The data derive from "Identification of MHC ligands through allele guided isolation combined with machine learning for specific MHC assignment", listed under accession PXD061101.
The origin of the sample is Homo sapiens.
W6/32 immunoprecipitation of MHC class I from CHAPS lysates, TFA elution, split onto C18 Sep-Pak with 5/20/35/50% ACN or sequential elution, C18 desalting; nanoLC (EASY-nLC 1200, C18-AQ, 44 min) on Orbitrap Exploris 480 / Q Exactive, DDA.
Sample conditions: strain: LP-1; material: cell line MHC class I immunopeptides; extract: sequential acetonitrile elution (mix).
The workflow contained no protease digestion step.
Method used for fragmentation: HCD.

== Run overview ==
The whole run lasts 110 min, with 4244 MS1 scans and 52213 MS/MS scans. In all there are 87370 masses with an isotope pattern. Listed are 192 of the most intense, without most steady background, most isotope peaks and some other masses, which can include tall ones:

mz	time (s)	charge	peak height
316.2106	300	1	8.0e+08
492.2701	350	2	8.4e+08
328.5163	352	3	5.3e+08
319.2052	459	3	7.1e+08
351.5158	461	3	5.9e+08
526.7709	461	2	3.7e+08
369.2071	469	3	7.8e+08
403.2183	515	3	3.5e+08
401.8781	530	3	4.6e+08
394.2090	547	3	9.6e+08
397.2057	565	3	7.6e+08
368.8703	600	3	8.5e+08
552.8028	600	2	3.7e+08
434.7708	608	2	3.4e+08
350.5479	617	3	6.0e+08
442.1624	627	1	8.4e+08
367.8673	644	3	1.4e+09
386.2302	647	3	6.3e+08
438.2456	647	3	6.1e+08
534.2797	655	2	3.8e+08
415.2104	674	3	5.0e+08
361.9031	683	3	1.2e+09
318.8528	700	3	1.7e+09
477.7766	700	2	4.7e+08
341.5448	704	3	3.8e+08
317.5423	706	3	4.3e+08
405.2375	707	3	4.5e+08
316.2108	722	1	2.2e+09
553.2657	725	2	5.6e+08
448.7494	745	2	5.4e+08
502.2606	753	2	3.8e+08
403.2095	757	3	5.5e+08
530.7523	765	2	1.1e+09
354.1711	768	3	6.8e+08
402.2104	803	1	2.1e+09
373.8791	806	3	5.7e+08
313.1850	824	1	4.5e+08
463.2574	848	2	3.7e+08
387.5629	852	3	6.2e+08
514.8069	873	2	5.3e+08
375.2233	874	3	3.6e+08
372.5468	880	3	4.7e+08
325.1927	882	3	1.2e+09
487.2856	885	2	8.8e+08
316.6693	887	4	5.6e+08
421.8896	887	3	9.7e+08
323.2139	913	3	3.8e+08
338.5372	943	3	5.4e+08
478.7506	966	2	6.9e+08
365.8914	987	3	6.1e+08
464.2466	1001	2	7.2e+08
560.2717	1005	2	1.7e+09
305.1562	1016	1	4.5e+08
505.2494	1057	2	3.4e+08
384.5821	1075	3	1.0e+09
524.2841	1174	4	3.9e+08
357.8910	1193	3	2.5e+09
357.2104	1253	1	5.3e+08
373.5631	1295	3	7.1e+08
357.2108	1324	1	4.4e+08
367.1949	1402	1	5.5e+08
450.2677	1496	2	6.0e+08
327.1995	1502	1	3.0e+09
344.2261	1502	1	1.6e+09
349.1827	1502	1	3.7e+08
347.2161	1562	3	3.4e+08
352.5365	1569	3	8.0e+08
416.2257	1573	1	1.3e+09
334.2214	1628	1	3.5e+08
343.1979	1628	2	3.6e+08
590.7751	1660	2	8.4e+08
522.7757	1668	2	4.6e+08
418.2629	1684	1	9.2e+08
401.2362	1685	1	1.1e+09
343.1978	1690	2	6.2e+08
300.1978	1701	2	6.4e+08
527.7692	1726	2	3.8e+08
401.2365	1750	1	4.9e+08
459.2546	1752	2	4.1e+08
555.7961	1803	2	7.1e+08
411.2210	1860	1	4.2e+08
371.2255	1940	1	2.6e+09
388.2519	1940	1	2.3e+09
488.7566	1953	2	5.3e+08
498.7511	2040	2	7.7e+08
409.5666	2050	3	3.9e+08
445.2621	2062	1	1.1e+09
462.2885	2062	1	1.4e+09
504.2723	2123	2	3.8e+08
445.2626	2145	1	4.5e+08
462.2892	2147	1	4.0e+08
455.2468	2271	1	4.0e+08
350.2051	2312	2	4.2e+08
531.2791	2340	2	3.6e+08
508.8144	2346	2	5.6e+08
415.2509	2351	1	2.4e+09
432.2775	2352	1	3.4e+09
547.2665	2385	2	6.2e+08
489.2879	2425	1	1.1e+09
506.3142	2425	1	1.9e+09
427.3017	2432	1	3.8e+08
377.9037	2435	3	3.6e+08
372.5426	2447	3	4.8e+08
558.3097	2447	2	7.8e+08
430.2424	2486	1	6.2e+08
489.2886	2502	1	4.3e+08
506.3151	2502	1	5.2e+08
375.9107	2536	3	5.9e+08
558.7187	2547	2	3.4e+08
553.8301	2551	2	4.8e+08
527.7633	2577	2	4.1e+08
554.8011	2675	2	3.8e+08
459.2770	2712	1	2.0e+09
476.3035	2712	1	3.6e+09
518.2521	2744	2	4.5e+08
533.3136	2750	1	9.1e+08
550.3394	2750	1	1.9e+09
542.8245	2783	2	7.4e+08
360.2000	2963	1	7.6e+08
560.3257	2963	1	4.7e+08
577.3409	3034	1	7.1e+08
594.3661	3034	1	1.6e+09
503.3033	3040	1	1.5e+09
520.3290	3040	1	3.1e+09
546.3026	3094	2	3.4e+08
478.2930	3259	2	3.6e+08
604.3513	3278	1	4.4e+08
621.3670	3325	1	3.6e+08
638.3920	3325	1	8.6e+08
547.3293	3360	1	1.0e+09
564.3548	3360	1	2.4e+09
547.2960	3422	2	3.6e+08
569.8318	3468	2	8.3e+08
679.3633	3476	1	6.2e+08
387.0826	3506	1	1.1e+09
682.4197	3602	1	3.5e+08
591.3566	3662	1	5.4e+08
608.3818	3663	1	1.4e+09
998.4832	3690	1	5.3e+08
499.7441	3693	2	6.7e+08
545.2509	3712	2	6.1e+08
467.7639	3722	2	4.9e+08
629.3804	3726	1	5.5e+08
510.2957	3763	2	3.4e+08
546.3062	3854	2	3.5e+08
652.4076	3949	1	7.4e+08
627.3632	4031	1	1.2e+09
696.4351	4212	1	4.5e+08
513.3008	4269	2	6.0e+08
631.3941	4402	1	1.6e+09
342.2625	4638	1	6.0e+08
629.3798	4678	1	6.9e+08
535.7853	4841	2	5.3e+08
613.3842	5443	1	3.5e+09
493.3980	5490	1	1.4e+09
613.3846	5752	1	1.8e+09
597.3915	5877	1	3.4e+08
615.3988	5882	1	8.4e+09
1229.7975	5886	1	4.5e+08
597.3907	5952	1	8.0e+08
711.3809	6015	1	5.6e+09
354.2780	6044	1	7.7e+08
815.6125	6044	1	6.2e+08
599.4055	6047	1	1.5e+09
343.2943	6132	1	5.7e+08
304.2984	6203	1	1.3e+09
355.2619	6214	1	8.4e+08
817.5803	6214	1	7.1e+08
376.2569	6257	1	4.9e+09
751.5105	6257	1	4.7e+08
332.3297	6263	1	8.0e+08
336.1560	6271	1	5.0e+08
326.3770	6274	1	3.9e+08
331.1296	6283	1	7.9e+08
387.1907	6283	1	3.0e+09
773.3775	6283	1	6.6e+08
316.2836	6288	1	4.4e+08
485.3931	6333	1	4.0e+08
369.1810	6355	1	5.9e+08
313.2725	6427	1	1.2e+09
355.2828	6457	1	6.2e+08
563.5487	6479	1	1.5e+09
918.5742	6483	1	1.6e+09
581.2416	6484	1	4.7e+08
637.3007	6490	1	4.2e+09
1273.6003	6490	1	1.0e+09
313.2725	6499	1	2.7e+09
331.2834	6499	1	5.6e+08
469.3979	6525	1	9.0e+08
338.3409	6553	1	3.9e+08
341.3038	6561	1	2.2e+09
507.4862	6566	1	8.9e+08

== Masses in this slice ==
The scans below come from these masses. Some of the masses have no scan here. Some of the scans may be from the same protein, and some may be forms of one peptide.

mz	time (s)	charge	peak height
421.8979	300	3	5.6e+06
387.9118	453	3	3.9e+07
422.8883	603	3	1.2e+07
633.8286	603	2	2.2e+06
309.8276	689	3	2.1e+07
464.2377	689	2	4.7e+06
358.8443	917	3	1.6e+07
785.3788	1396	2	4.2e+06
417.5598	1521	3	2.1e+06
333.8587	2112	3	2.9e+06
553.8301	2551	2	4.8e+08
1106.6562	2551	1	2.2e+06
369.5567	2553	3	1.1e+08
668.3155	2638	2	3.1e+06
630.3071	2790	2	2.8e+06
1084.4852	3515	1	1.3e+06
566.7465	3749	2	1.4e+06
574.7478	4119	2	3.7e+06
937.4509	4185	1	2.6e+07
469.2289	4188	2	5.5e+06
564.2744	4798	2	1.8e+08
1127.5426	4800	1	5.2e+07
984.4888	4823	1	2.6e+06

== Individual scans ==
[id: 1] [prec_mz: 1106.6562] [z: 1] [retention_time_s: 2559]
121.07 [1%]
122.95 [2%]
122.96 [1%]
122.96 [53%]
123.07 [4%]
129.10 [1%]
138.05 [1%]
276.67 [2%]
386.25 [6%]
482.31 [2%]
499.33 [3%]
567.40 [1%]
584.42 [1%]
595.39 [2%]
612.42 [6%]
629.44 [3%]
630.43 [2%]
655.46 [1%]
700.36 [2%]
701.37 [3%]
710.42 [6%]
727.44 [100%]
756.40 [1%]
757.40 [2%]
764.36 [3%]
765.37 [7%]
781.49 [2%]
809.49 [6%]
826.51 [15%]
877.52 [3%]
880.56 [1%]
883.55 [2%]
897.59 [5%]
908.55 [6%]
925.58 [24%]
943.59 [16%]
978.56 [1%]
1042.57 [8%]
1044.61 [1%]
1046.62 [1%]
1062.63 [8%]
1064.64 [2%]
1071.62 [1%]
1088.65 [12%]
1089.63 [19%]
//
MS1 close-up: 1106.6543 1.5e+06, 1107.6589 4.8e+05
Peak annotations:
m/z 877.52: y7
m/z 978.56: y8
m/z 386.25: b3
m/z 499.33: b4
m/z 612.42: b5
m/z 727.44: b6
m/z 826.51: b7
m/z 925.58: b8
m/z 482.31: b4-NH3
m/z 595.39: b5-NH3
m/z 710.42: b6-NH3
m/z 809.49: b7-NH3
m/z 908.55: b8-NH3
m/z 584.42: a5
m/z 897.59: a8
m/z 1088.65: parent-H2O
m/z 1089.63: parent-NH3
ID: KTRIIDVVY 0.99
Protein: Small ribosomal subunit protein eS8 (RPS8, P62241)

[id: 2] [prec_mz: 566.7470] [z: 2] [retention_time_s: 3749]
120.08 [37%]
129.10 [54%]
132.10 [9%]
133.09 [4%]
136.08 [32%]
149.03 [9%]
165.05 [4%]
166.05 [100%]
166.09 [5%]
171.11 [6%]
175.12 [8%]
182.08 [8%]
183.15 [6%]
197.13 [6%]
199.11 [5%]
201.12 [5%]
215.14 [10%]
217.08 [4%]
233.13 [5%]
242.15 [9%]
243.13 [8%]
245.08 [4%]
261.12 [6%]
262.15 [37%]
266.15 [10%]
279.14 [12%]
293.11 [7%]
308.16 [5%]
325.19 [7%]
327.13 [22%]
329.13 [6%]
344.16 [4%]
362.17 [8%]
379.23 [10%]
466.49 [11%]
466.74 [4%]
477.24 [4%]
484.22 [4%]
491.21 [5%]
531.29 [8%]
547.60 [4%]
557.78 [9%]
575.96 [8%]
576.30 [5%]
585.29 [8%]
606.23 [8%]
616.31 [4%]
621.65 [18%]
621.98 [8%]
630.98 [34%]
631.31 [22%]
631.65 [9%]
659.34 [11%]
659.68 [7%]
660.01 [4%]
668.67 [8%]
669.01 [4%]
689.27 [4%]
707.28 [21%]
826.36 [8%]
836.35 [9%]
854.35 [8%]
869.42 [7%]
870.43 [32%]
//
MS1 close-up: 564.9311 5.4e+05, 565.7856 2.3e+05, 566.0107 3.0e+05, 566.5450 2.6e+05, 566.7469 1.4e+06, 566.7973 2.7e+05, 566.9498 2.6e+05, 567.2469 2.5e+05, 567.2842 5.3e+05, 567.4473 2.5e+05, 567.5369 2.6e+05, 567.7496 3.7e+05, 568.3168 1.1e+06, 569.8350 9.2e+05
Peak annotations:
m/z 166.05: y1
m/z 279.14: y2
m/z 199.11: b2
m/z 362.17: b3
m/z 707.28: b6
m/z 854.35: b7
m/z 215.14: y2-CH4SO
m/z 344.16: b3-H2O
m/z 689.27: b6-H2O
m/z 836.35: b7-H2O
m/z 171.11: a2
m/z 826.36: a7
m/z 491.21: int PYTE
m/z 120.08: imm(F)
m/z 136.08: imm(Y)
ID: TPYTEDFLM(+15.99) 0.99
Protein: Ubiquitin carboxyl-terminal hydrolase 34 (USP34, Q70CQ2)

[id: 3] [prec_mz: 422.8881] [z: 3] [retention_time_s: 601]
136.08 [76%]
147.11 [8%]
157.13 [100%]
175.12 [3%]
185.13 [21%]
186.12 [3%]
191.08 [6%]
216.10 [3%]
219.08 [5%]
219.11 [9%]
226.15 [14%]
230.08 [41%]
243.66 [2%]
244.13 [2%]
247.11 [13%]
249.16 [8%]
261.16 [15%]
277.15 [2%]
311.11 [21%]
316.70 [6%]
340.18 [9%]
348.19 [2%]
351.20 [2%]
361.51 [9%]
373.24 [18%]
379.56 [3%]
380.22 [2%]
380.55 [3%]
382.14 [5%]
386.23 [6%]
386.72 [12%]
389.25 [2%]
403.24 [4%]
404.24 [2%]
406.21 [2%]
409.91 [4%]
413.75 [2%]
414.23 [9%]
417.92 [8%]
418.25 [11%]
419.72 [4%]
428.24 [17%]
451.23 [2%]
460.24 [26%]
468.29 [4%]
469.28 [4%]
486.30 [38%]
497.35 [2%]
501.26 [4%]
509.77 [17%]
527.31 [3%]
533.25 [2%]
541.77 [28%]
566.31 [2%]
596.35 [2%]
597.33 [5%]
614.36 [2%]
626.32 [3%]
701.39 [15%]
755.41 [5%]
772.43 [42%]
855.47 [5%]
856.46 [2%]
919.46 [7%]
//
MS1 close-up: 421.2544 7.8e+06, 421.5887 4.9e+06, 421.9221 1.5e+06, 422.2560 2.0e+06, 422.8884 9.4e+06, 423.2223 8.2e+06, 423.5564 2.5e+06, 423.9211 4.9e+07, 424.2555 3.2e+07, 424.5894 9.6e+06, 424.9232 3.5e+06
Peak annotations:
m/z 147.11: y1
m/z 261.16: y2
m/z 389.25: y3
m/z 486.30: y4
m/z 243.66: y4²⁺
m/z 614.36: y5
m/z 701.39: y6
m/z 351.20: y6²⁺
m/z 772.43: y7
m/z 386.72: y7²⁺
m/z 919.46: y8
m/z 460.24: y8²⁺
m/z 541.77: y9²⁺
m/z 361.51: y9³⁺
m/z 185.13: b2
m/z 348.19: b3
m/z 244.13: y2-NH3
m/z 468.29: y4-H2O
m/z 469.28: y4-NH3
m/z 597.33: y5-NH3
m/z 755.41: y7-NH3
m/z 855.47: y8-CH4SO
m/z 428.24: y8-CH4SO²⁺
m/z 451.23: y8-H2O²⁺
m/z 509.77: y9-CH4SO²⁺
m/z 157.13: a2
m/z 191.08: int M(+15.99)A-CO
m/z 216.10: int SQ
m/z 219.08: int M(+15.99)A
m/z 226.15: int PK
m/z 249.16: int LY-CO
m/z 277.15: int LY
m/z 311.11: int YM(+15.99)
m/z 382.14: int YM(+15.99)A
m/z 136.08: imm(Y)
ID: ALYM(+15.99)ASQPKNK 0.99
Protein: Cytochrome c oxidase subunit 7A2-like, mitochondrial (COX7A2L, O14548)

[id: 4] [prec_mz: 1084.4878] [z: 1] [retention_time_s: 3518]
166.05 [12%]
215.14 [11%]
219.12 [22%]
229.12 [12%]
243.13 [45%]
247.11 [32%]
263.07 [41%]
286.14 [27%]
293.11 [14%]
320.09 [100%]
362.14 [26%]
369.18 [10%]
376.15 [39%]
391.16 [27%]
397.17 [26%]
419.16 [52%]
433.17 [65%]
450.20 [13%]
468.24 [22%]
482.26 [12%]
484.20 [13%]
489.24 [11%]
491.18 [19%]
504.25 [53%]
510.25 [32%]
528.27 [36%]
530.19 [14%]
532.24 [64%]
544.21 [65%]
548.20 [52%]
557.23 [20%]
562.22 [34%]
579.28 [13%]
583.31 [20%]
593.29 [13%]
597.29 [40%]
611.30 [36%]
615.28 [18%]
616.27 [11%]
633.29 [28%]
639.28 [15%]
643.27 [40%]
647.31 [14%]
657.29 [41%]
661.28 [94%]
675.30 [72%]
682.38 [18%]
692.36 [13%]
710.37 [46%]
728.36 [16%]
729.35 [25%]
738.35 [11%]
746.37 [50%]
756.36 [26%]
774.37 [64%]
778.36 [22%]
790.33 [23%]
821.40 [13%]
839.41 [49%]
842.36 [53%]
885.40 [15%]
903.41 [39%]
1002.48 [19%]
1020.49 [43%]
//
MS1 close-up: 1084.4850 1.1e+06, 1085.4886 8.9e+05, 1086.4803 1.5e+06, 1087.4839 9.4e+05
Peak annotations:
m/z 557.23: y4
m/z 842.36: y7
m/z 243.13: b2
m/z 528.27: b5
m/z 675.30: b6
m/z 774.37: b7
m/z 903.41: b8
m/z 293.11: y2-H2O
m/z 778.36: y7-CH4SO
m/z 510.25: b5-H2O
m/z 611.30: b6-CH4SO
m/z 657.29: b6-H2O
m/z 710.37: b7-CH4SO
m/z 756.36: b7-H2O
m/z 839.41: b8-CH4SO
m/z 885.40: b8-H2O
m/z 215.14: a2
m/z 647.31: a6
m/z 746.37: a7
m/z 1020.49: parent-CH4SO
m/z 286.14: int LGD
m/z 320.09: int GDM(+15.99)
m/z 362.14: int DM(+15.99)V
m/z 376.15: int M(+15.99)VE
m/z 419.16: int GDM(+15.99)V
m/z 433.17: int LGDM(+15.99)
m/z 491.18: int DM(+15.99)VE
ID: LELGDM(+15.99)VEY 0.99
Protein: Cold shock domain-containing protein E1 (CSDE1, O75534)

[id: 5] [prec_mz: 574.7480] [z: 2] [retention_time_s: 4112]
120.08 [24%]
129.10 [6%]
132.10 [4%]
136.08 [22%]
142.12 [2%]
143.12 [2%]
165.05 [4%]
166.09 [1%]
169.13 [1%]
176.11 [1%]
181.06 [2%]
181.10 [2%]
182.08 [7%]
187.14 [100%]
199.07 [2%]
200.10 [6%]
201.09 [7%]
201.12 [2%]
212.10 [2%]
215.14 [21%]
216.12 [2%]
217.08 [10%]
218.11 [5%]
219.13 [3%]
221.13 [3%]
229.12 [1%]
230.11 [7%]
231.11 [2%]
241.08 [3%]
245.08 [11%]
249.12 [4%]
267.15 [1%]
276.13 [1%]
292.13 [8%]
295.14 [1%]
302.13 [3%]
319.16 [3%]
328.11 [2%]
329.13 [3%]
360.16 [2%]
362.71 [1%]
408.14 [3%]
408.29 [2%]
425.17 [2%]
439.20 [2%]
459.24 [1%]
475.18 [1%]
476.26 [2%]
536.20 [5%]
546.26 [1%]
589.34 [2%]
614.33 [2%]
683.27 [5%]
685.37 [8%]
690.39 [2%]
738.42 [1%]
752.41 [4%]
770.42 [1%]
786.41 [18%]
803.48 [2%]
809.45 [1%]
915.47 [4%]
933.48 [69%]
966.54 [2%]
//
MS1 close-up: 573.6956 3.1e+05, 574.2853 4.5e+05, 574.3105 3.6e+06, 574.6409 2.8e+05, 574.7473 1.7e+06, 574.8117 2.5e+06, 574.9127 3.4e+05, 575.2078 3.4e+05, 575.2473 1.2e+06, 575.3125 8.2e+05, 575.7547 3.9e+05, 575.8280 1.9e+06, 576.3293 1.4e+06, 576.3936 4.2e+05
Peak annotations:
m/z 218.11: y2
m/z 319.16: y3
m/z 245.08: b2
m/z 408.14: b3
m/z 536.20: b4
m/z 683.27: b5
m/z 200.10: y2-H2O
m/z 201.09: y2-NH3
m/z 302.13: y3-NH3
m/z 217.08: a2
m/z 439.20: int YQF
m/z 120.08: imm(F)
m/z 136.08: imm(Y)
ID: DEYQFFTQA 0.99
Protein: Importin-8 (IPO8, O15397)
Apparently also in the isolation window: TIFTARLYY (2+), giving y1 182.08, b2 215.14, y4 614.33, y5 685.37, b6 690.39, y6 786.41, b7 803.48, y7 933.48, b8 966.54

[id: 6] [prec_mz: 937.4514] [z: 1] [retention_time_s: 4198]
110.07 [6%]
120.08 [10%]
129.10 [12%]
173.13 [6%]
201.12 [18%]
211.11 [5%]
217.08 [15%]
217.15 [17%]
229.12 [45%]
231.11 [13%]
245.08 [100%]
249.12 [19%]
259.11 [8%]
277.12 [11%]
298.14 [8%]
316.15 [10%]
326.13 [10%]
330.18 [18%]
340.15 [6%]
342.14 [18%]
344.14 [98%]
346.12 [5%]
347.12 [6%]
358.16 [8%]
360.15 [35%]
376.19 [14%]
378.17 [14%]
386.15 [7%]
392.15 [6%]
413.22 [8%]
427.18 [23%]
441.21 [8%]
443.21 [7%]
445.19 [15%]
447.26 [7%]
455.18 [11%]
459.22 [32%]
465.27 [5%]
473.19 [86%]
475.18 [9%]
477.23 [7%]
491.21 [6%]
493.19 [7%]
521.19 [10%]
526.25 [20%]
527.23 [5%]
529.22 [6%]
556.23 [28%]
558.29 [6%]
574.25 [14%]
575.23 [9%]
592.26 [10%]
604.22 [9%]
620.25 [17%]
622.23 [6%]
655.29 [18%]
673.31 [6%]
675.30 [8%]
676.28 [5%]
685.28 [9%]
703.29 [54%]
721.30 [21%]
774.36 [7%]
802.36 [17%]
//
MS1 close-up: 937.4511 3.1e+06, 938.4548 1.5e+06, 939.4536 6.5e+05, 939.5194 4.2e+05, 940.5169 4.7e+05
Peak annotations:
m/z 217.15: y2
m/z 465.27: y4
m/z 245.08: b2
m/z 344.14: b3
m/z 473.19: b4
m/z 620.25: b5
m/z 721.30: b6
m/z 447.26: y4-H2O
m/z 455.18: b4-H2O
m/z 703.29: b6-H2O
m/z 802.36: b7-H2O
m/z 217.08: a2
m/z 316.15: a3
m/z 445.19: a4
m/z 592.26: a5
m/z 173.13: int TV-CO
m/z 201.12: int TV
m/z 211.11: int EV-H2O
m/z 229.12: int EV
m/z 231.11: int FT-H2O
m/z 249.12: int FT
m/z 259.11: int EF-H2O
m/z 277.12: int EF
m/z 340.15: int EVE-H2O
m/z 358.16: int EVE
m/z 360.15: int EFT-H2O
m/z 376.19: int VEF
m/z 378.17: int EFT
m/z 477.23: int VEFT
m/z 120.08: imm(F)
ID: DEVEFTVV 0.95
Protein: Cold shock domain-containing protein E1 (CSDE1, O75534)

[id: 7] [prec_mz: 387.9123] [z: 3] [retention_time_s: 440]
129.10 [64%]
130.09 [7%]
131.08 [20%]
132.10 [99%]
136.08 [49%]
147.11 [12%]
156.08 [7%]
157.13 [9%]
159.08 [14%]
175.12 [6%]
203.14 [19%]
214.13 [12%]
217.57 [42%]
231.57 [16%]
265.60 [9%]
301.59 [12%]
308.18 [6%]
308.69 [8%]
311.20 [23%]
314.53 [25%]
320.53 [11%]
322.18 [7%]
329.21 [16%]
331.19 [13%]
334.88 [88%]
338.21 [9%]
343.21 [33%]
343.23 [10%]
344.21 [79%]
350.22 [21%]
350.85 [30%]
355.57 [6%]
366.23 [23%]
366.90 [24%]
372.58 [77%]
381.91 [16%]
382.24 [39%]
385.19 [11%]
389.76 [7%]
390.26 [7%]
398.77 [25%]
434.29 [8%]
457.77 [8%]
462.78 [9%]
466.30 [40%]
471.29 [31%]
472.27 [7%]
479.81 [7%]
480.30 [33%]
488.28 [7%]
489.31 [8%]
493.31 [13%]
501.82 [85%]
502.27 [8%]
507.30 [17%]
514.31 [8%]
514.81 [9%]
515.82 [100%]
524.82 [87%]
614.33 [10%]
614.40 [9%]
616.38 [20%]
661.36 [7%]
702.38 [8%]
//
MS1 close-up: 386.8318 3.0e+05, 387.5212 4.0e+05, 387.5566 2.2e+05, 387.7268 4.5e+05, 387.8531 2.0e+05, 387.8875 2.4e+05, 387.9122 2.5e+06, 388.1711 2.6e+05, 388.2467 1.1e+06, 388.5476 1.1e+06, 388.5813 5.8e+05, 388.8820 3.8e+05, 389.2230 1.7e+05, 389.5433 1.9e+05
Peak annotations: none
ID: unassigned

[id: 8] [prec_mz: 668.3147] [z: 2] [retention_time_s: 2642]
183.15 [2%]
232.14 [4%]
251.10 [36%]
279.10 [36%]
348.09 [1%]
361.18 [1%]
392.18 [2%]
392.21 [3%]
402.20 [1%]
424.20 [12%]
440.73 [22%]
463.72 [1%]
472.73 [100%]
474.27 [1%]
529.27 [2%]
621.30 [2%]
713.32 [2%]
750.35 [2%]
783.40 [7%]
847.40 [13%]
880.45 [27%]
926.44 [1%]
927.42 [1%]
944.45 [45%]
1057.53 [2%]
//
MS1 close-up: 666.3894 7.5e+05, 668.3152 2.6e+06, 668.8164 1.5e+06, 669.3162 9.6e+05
Peak annotations:
m/z 232.14: y2
m/z 361.18: y3
m/z 474.27: y4
m/z 621.30: y5
m/z 750.35: y6
m/z 847.40: y7
m/z 424.20: y7²⁺
m/z 944.45: y8
m/z 472.73: y8²⁺
m/z 1057.53: y9
m/z 529.27: y9²⁺
m/z 279.10: b2
m/z 392.18: b3
m/z 783.40: y7-CH4SO
m/z 880.45: y8-CH4SO
m/z 926.44: y8-H2O
m/z 927.42: y8-NH3
m/z 440.73: y8-CH4SO²⁺
m/z 463.72: y8-H2O²⁺
m/z 251.10: a2
m/z 713.32: int PPEM(+15.99)IE
ID: DYLPPEM(+15.99)IEGR 0.99
Protein: Aurora kinase B (AURKB, Q96GD4) (or a close relative)

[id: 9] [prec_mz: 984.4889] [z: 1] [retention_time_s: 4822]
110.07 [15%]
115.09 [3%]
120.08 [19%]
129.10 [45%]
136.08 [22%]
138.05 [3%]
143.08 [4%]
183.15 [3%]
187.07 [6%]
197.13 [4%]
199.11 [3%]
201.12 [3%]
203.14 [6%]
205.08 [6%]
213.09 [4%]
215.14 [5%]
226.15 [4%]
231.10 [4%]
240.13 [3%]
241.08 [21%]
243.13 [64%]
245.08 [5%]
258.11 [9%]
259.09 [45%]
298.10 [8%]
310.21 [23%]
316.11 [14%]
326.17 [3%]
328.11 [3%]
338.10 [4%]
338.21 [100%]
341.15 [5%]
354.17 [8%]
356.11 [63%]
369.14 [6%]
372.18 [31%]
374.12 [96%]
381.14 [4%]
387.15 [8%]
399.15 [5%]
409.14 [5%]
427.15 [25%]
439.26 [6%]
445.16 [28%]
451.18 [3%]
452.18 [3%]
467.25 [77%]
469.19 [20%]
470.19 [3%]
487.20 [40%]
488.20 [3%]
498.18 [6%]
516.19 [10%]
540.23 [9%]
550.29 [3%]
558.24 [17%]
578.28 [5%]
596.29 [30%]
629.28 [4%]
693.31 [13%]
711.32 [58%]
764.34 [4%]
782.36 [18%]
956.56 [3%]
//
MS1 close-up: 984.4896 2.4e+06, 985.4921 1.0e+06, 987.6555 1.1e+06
Peak annotations:
m/z 203.14: y2
m/z 338.21: b3
m/z 467.25: b4
m/z 596.29: b5
m/z 711.32: b6
m/z 782.36: b7
m/z 629.28: y6-H2O
m/z 578.28: b5-H2O
m/z 693.31: b6-H2O
m/z 764.34: b7-H2O
m/z 197.13: a2
m/z 310.21: a3
m/z 439.26: a4
m/z 258.11: int DAA
m/z 298.10: int EDA-H2O
m/z 316.11: int EDA
m/z 354.17: int IEE-H2O
m/z 356.11: int EED-H2O
m/z 372.18: int IEE
m/z 374.12: int EED
m/z 387.15: int EDAA
m/z 445.16: int EEDA
m/z 487.20: int IEED
ID: (-17.03)-QIIEEDAAL 0.99
Protein: Ribosome biogenesis protein BRX1 homolog (BRIX1, Q8TDN6)

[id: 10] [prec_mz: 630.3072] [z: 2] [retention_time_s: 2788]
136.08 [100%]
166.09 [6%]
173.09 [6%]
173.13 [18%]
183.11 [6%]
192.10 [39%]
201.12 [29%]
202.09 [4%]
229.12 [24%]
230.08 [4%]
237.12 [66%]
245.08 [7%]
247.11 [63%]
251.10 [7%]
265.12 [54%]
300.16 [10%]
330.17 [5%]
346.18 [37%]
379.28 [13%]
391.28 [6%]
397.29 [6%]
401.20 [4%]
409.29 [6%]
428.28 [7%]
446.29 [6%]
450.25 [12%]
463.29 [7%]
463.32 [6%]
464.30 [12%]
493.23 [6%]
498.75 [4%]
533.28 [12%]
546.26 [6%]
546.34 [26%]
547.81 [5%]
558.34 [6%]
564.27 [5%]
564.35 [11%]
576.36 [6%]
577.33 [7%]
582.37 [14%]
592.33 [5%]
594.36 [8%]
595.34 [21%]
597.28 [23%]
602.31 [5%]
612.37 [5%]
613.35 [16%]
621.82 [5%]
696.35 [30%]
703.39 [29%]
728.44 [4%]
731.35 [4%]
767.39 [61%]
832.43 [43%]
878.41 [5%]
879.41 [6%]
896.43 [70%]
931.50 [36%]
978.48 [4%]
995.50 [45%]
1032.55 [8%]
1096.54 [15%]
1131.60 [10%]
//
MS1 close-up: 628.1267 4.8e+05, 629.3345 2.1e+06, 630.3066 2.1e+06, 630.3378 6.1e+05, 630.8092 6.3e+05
Peak annotations:
m/z 166.09: y1
m/z 450.25: y3
m/z 597.28: y4
m/z 696.35: y5
m/z 767.39: y6
m/z 896.43: y7
m/z 995.50: y8
m/z 1096.54: y9
m/z 265.12: b2
m/z 493.23: b4
m/z 564.27: b5
m/z 533.28: y4-CH4SO
m/z 703.39: y6-CH4SO
m/z 832.43: y7-CH4SO
m/z 878.41: y7-H2O
m/z 879.41: y7-NH3
m/z 931.50: y8-CH4SO
m/z 978.48: y8-NH3
m/z 1032.55: y9-CH4SO
m/z 247.11: b2-H2O
m/z 346.18: b3-H2O
m/z 546.26: b5-H2O
m/z 237.12: a2
m/z 173.13: int TV-CO
m/z 183.11: int TV-H2O
m/z 201.12: int TV
m/z 229.12: int VE
m/z 300.16: int VEA
m/z 330.17: int TVE
m/z 401.20: int TVEA
m/z 136.08: imm(Y)
ID: YTVEAVM(+15.99)RQF 0.99
Protein: Ubiquitin-conjugating enzyme E2Q-like protein 1 (UBE2QL1, A1L167)

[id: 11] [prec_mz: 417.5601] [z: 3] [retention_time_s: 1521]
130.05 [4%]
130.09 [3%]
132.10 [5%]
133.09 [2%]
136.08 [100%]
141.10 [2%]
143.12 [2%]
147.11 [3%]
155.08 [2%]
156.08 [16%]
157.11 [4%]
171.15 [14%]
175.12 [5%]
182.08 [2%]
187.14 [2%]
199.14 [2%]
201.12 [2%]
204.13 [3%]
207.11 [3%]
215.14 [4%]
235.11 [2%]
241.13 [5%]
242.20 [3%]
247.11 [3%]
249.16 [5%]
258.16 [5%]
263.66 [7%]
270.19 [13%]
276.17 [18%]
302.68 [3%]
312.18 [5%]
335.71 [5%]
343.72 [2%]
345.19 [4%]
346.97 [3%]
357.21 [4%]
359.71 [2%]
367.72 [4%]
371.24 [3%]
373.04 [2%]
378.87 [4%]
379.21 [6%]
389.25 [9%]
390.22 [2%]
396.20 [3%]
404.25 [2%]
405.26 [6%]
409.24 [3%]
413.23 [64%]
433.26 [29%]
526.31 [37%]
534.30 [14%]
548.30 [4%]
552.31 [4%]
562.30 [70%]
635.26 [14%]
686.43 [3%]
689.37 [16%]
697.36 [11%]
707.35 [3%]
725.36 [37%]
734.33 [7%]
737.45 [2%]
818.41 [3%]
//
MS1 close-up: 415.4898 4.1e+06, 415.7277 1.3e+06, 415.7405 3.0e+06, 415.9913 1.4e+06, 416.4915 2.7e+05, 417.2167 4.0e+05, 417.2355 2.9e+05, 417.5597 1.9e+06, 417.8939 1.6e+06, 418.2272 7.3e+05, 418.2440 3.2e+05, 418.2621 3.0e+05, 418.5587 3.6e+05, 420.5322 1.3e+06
Peak annotations:
m/z 156.08: y1
m/z 312.18: y2
m/z 413.23: y3
m/z 207.11: y3²⁺
m/z 526.31: y4
m/z 263.66: y4²⁺
m/z 689.37: y5
m/z 345.19: y5²⁺
m/z 818.41: y6
m/z 270.19: b2
m/z 433.26: b3
m/z 562.30: b4
m/z 725.36: b5
m/z 548.30: b8²⁺
m/z 396.20: y3-NH3
m/z 707.35: b5-H2O
m/z 242.20: a2
m/z 405.26: a3
m/z 534.30: a4
m/z 697.36: a5
m/z 187.14: int IT-CO
m/z 215.14: int IT
m/z 258.16: int TR
m/z 371.24: int ITR
m/z 136.08: imm(Y)
ID: RLYEYITRH 0.99
Protein: DNA topoisomerase 3-beta-1 (TOP3B, O95985)

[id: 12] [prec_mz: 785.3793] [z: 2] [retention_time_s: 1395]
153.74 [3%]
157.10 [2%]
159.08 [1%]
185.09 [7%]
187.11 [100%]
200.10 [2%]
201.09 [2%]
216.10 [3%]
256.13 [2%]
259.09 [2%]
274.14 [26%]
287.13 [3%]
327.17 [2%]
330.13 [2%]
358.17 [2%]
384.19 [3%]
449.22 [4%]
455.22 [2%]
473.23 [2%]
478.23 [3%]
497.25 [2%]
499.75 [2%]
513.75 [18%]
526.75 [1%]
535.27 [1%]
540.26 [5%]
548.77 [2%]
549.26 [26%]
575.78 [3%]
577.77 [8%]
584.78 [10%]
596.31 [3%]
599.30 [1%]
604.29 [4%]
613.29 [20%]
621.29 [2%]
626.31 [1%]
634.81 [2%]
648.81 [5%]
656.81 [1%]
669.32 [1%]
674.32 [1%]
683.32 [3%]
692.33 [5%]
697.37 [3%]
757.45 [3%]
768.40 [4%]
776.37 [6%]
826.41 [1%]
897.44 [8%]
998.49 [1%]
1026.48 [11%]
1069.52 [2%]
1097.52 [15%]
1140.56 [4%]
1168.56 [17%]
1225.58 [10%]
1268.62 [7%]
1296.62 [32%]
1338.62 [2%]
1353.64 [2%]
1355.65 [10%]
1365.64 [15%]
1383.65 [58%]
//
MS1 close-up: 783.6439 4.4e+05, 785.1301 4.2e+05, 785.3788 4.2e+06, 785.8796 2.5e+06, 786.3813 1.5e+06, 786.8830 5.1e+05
Peak annotations:
m/z 187.11: y2
m/z 274.14: y3
m/z 473.23: y6
m/z 497.25: b5
m/z 596.31: b6
m/z 697.37: b7
m/z 768.40: b8
m/z 897.44: b9
m/z 449.22: b9²⁺
m/z 1026.48: b10
m/z 513.75: b10²⁺
m/z 1097.52: b11
m/z 549.26: b11²⁺
m/z 1168.56: b12
m/z 584.78: b12²⁺
m/z 1225.58: b13
m/z 613.29: b13²⁺
m/z 1296.62: b14
m/z 648.81: b14²⁺
m/z 1383.65: b15
m/z 692.33: b15²⁺
m/z 256.13: y3-H2O
m/z 327.17: y4-H2O
m/z 384.19: y5-H2O
m/z 455.22: y6-H2O
m/z 540.26: b11-H2O²⁺
m/z 575.78: b12-H2O²⁺
m/z 604.29: b13-H2O²⁺
m/z 1365.64: b15-H2O
m/z 683.32: b15-H2O²⁺
m/z 998.49: a10
m/z 1069.52: a11
m/z 1140.56: a12
m/z 1268.62: a14
m/z 1355.65: a15
m/z 776.37: parent-H2O²⁺
m/z 157.10: int SP-CO
m/z 159.08: int AS
m/z 185.09: int SP
m/z 200.10: int AAG
m/z 201.09: int AE
m/z 216.10: int GAS
m/z 259.09: int EE
m/z 287.13: int AGAS
m/z 330.13: int AEE
ID: APRGDVTAEEAAGASPA 0.99
Protein: MARCKS-related protein (MARCKSL1, P49006)

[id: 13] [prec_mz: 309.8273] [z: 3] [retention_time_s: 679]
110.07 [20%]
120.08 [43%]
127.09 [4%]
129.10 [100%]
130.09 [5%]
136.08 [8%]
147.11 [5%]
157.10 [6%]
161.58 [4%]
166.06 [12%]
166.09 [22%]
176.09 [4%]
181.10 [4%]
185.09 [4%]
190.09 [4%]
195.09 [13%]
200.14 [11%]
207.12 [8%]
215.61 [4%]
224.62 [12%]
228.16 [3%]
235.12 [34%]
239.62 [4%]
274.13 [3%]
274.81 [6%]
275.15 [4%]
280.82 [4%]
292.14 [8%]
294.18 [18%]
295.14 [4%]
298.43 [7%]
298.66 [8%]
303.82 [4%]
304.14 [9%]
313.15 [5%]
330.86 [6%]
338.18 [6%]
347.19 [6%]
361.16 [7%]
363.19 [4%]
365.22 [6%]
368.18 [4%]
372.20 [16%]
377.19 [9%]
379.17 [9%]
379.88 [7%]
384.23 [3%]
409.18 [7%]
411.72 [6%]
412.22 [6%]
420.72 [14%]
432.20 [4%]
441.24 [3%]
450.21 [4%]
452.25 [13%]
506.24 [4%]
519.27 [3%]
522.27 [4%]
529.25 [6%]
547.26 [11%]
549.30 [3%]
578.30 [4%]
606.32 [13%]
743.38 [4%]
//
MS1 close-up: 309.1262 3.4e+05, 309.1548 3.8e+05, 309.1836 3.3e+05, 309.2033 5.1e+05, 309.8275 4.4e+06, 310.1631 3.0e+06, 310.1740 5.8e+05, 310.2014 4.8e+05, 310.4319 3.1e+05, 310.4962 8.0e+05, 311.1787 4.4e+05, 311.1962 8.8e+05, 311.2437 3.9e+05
Peak annotations:
m/z 166.09: y1
m/z 294.18: y2
m/z 365.22: y3
m/z 452.25: y4
m/z 549.30: y5
m/z 275.15: y5²⁺
m/z 606.32: y6
m/z 743.38: y7
m/z 372.20: y7²⁺
m/z 420.72: y8²⁺
m/z 280.82: y8³⁺
m/z 185.09: b2
m/z 161.58: b3²⁺
m/z 379.17: b4
m/z 190.09: b4²⁺
m/z 363.19: y7-H2O²⁺
m/z 411.72: y8-H2O²⁺
m/z 304.14: b3-H2O
m/z 361.16: b4-H2O
m/z 157.10: a2
m/z 303.82: parent-H2O³⁺
m/z 292.14: int PHG
m/z 313.15: int GPSA
m/z 384.23: int PSAK
m/z 547.26: int PHGPSA
m/z 110.07: imm(H)
m/z 120.08: imm(F)
m/z 412.22: y8-H2O²⁺ isotope
ID: SPHGPSAKF 0.99
Protein: Ribosome biogenesis protein BRX1 homolog (BRIX1, Q8TDN6)

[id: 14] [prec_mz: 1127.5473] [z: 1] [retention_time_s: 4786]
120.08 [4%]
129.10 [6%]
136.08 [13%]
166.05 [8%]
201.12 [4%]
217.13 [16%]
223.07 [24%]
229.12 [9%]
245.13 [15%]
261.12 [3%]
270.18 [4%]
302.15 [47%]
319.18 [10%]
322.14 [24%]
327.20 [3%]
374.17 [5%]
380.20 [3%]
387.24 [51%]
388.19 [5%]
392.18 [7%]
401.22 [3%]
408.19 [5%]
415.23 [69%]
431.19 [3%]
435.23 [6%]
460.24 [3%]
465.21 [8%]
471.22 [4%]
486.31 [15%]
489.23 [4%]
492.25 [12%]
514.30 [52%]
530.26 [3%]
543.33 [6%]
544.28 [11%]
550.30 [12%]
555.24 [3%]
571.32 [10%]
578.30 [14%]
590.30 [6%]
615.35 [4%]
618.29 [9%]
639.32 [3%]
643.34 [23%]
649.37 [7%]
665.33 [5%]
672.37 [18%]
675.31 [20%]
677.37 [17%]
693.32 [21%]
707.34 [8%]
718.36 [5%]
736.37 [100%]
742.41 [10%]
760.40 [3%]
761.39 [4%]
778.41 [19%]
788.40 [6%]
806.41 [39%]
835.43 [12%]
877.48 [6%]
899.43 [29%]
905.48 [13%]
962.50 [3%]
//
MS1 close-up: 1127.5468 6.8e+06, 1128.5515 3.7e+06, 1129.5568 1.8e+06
Peak annotations:
m/z 166.05: y1
m/z 223.07: y2
m/z 322.14: y3
m/z 435.23: y4
m/z 492.25: y5
m/z 639.32: y6
m/z 736.37: y7
m/z 899.43: y8
m/z 229.12: b2
m/z 392.18: b3
m/z 489.23: b4
m/z 693.32: b6
m/z 806.41: b7
m/z 905.48: b8
m/z 962.50: b9
m/z 672.37: y7-CH4SO
m/z 835.43: y8-CH4SO
m/z 618.29: b5-H2O
m/z 675.31: b6-H2O
m/z 788.40: b7-H2O
m/z 201.12: a2
m/z 665.33: a6
m/z 778.41: a7
m/z 877.48: a8
m/z 217.13: int PF-CO
m/z 245.13: int PF
m/z 261.12: int YP
m/z 270.18: int GIV
m/z 302.15: int PFG
m/z 327.20: int GIVG
m/z 408.19: int YPF
m/z 415.23: int PFGI
m/z 465.21: int YPFG
m/z 514.30: int PFGIV
m/z 571.32: int PFGIVG
m/z 120.08: imm(F)
m/z 136.08: imm(Y)
ID: EVYPFGIVGM(+15.99) 0.99
Protein: Cold shock domain-containing protein E1 (CSDE1, O75534)

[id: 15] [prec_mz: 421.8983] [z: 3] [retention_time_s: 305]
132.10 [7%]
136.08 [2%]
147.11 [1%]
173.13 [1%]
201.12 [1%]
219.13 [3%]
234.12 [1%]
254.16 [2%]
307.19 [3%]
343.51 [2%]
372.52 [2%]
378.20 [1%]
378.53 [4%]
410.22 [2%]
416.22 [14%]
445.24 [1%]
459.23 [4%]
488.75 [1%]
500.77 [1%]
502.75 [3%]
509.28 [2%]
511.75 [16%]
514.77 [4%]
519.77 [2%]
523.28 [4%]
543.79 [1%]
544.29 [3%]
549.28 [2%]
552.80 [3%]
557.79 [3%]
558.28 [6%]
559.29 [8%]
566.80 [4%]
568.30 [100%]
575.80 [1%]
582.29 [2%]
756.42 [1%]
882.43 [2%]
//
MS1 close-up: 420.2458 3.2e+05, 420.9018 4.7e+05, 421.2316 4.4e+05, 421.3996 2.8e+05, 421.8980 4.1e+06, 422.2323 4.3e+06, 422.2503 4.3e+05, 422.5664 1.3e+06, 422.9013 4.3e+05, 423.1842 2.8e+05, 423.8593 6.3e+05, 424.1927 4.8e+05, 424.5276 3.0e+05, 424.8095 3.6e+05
Peak annotations:
m/z 132.10: y1
m/z 219.13: y2
m/z 882.43: y7
m/z 519.77: y8²⁺
m/z 568.30: y9²⁺
m/z 523.28: b8²⁺
m/z 566.80: b9²⁺
m/z 201.12: y2-H2O
m/z 559.29: y9-H2O²⁺
m/z 514.77: b8-NH3²⁺
m/z 557.79: b9-H2O²⁺
m/z 558.28: b9-NH3²⁺
m/z 416.22: parent-NH3³⁺
m/z 254.16: int PR
m/z 136.08: imm(Y)
ID: KPRSQRYESL 0.99
Protein: Large ribosomal subunit protein eL29 (RPL29, P47914)

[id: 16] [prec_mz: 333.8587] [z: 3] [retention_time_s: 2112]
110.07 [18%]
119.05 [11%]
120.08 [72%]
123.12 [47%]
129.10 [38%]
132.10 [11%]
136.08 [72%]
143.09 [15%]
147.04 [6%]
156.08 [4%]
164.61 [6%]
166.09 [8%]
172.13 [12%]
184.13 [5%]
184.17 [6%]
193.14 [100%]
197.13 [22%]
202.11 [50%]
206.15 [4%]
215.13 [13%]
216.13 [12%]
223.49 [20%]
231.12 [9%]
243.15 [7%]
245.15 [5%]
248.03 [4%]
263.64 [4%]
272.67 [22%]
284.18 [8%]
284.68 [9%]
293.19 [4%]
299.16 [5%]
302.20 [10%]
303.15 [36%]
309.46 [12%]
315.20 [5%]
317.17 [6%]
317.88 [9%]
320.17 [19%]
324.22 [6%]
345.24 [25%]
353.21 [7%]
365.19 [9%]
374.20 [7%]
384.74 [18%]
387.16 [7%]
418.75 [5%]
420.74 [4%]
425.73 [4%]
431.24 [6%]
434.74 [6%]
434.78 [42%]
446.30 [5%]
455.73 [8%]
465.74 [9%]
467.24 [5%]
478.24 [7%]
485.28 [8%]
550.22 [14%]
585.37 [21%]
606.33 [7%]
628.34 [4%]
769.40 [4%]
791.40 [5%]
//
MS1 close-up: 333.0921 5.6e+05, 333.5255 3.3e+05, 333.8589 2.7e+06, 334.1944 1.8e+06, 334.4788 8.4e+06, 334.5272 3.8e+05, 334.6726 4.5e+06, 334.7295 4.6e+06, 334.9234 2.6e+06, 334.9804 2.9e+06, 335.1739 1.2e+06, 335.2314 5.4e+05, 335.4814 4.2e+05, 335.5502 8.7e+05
Peak annotations:
m/z 132.10: y1
m/z 446.30: y4
m/z 418.75: y7²⁺
m/z 320.17: b2
m/z 467.24: b3
m/z 769.40: b6
m/z 434.74: b7²⁺
m/z 303.15: b2-NH3
m/z 425.73: b7-H2O²⁺
m/z 315.20: int SKV
m/z 478.24: int RFSS
m/z 120.08: imm(F)
m/z 136.08: imm(Y)
ID: YRFSSKVL 0.99
Protein: Cullin-1 (CUL1, Q13616)

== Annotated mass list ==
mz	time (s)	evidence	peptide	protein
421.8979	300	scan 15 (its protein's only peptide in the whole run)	KPRSQRYESL	RPL29 (rests on one peptide)
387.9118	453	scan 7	unassigned	-
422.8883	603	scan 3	ALYM(+15.99)ASQPKNK	COX7A2L
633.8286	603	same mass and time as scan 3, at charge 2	ALYM(+15.99)ASQPKNK	COX7A2L
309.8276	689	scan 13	SPHGPSAKF	BRIX1
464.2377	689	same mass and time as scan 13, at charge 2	SPHGPSAKF	BRIX1
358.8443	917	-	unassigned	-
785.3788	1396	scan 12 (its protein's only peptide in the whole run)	APRGDVTAEEAAGASPA	MARCKSL1 (rests on one peptide)
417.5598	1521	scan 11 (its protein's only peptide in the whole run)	RLYEYITRH	TOP3B (rests on one peptide)
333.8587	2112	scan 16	YRFSSKVL	CUL1
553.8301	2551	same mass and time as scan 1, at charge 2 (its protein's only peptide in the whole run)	KTRIIDVVY	RPS8 (rests on one peptide)
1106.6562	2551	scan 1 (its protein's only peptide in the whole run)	KTRIIDVVY	RPS8 (rests on one peptide)
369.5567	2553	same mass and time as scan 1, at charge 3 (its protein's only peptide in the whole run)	KTRIIDVVY	RPS8 (rests on one peptide)
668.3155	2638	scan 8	DYLPPEM(+15.99)IEGR	AURKB (or a close relative)
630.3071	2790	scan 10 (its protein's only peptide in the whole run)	YTVEAVM(+15.99)RQF	UBE2QL1 (rests on one peptide)
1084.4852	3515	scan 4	LELGDM(+15.99)VEY	CSDE1
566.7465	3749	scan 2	TPYTEDFLM(+15.99)	USP34
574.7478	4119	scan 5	DEYQFFTQA	IPO8
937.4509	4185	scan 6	DEVEFTVV	CSDE1
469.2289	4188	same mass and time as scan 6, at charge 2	DEVEFTVV	CSDE1
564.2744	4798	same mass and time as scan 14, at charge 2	EVYPFGIVGM(+15.99)	CSDE1
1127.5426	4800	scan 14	EVYPFGIVGM(+15.99)	CSDE1
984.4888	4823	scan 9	(-17.03)-QIIEEDAAL	BRIX1

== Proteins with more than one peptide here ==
- Scans 4, 6 and 14: 3 peptides of Cold shock domain-containing protein E1 (CSDE1, O75534). These scans cover residues 389-396, 556-564 and 630-639 of its 798 residues.
- Scans 9 and 13: 2 peptides of Ribosome biogenesis protein BRX1 homolog (BRIX1, Q8TDN6). These scans cover residues 133-141 and 221-229 of its 353 residues.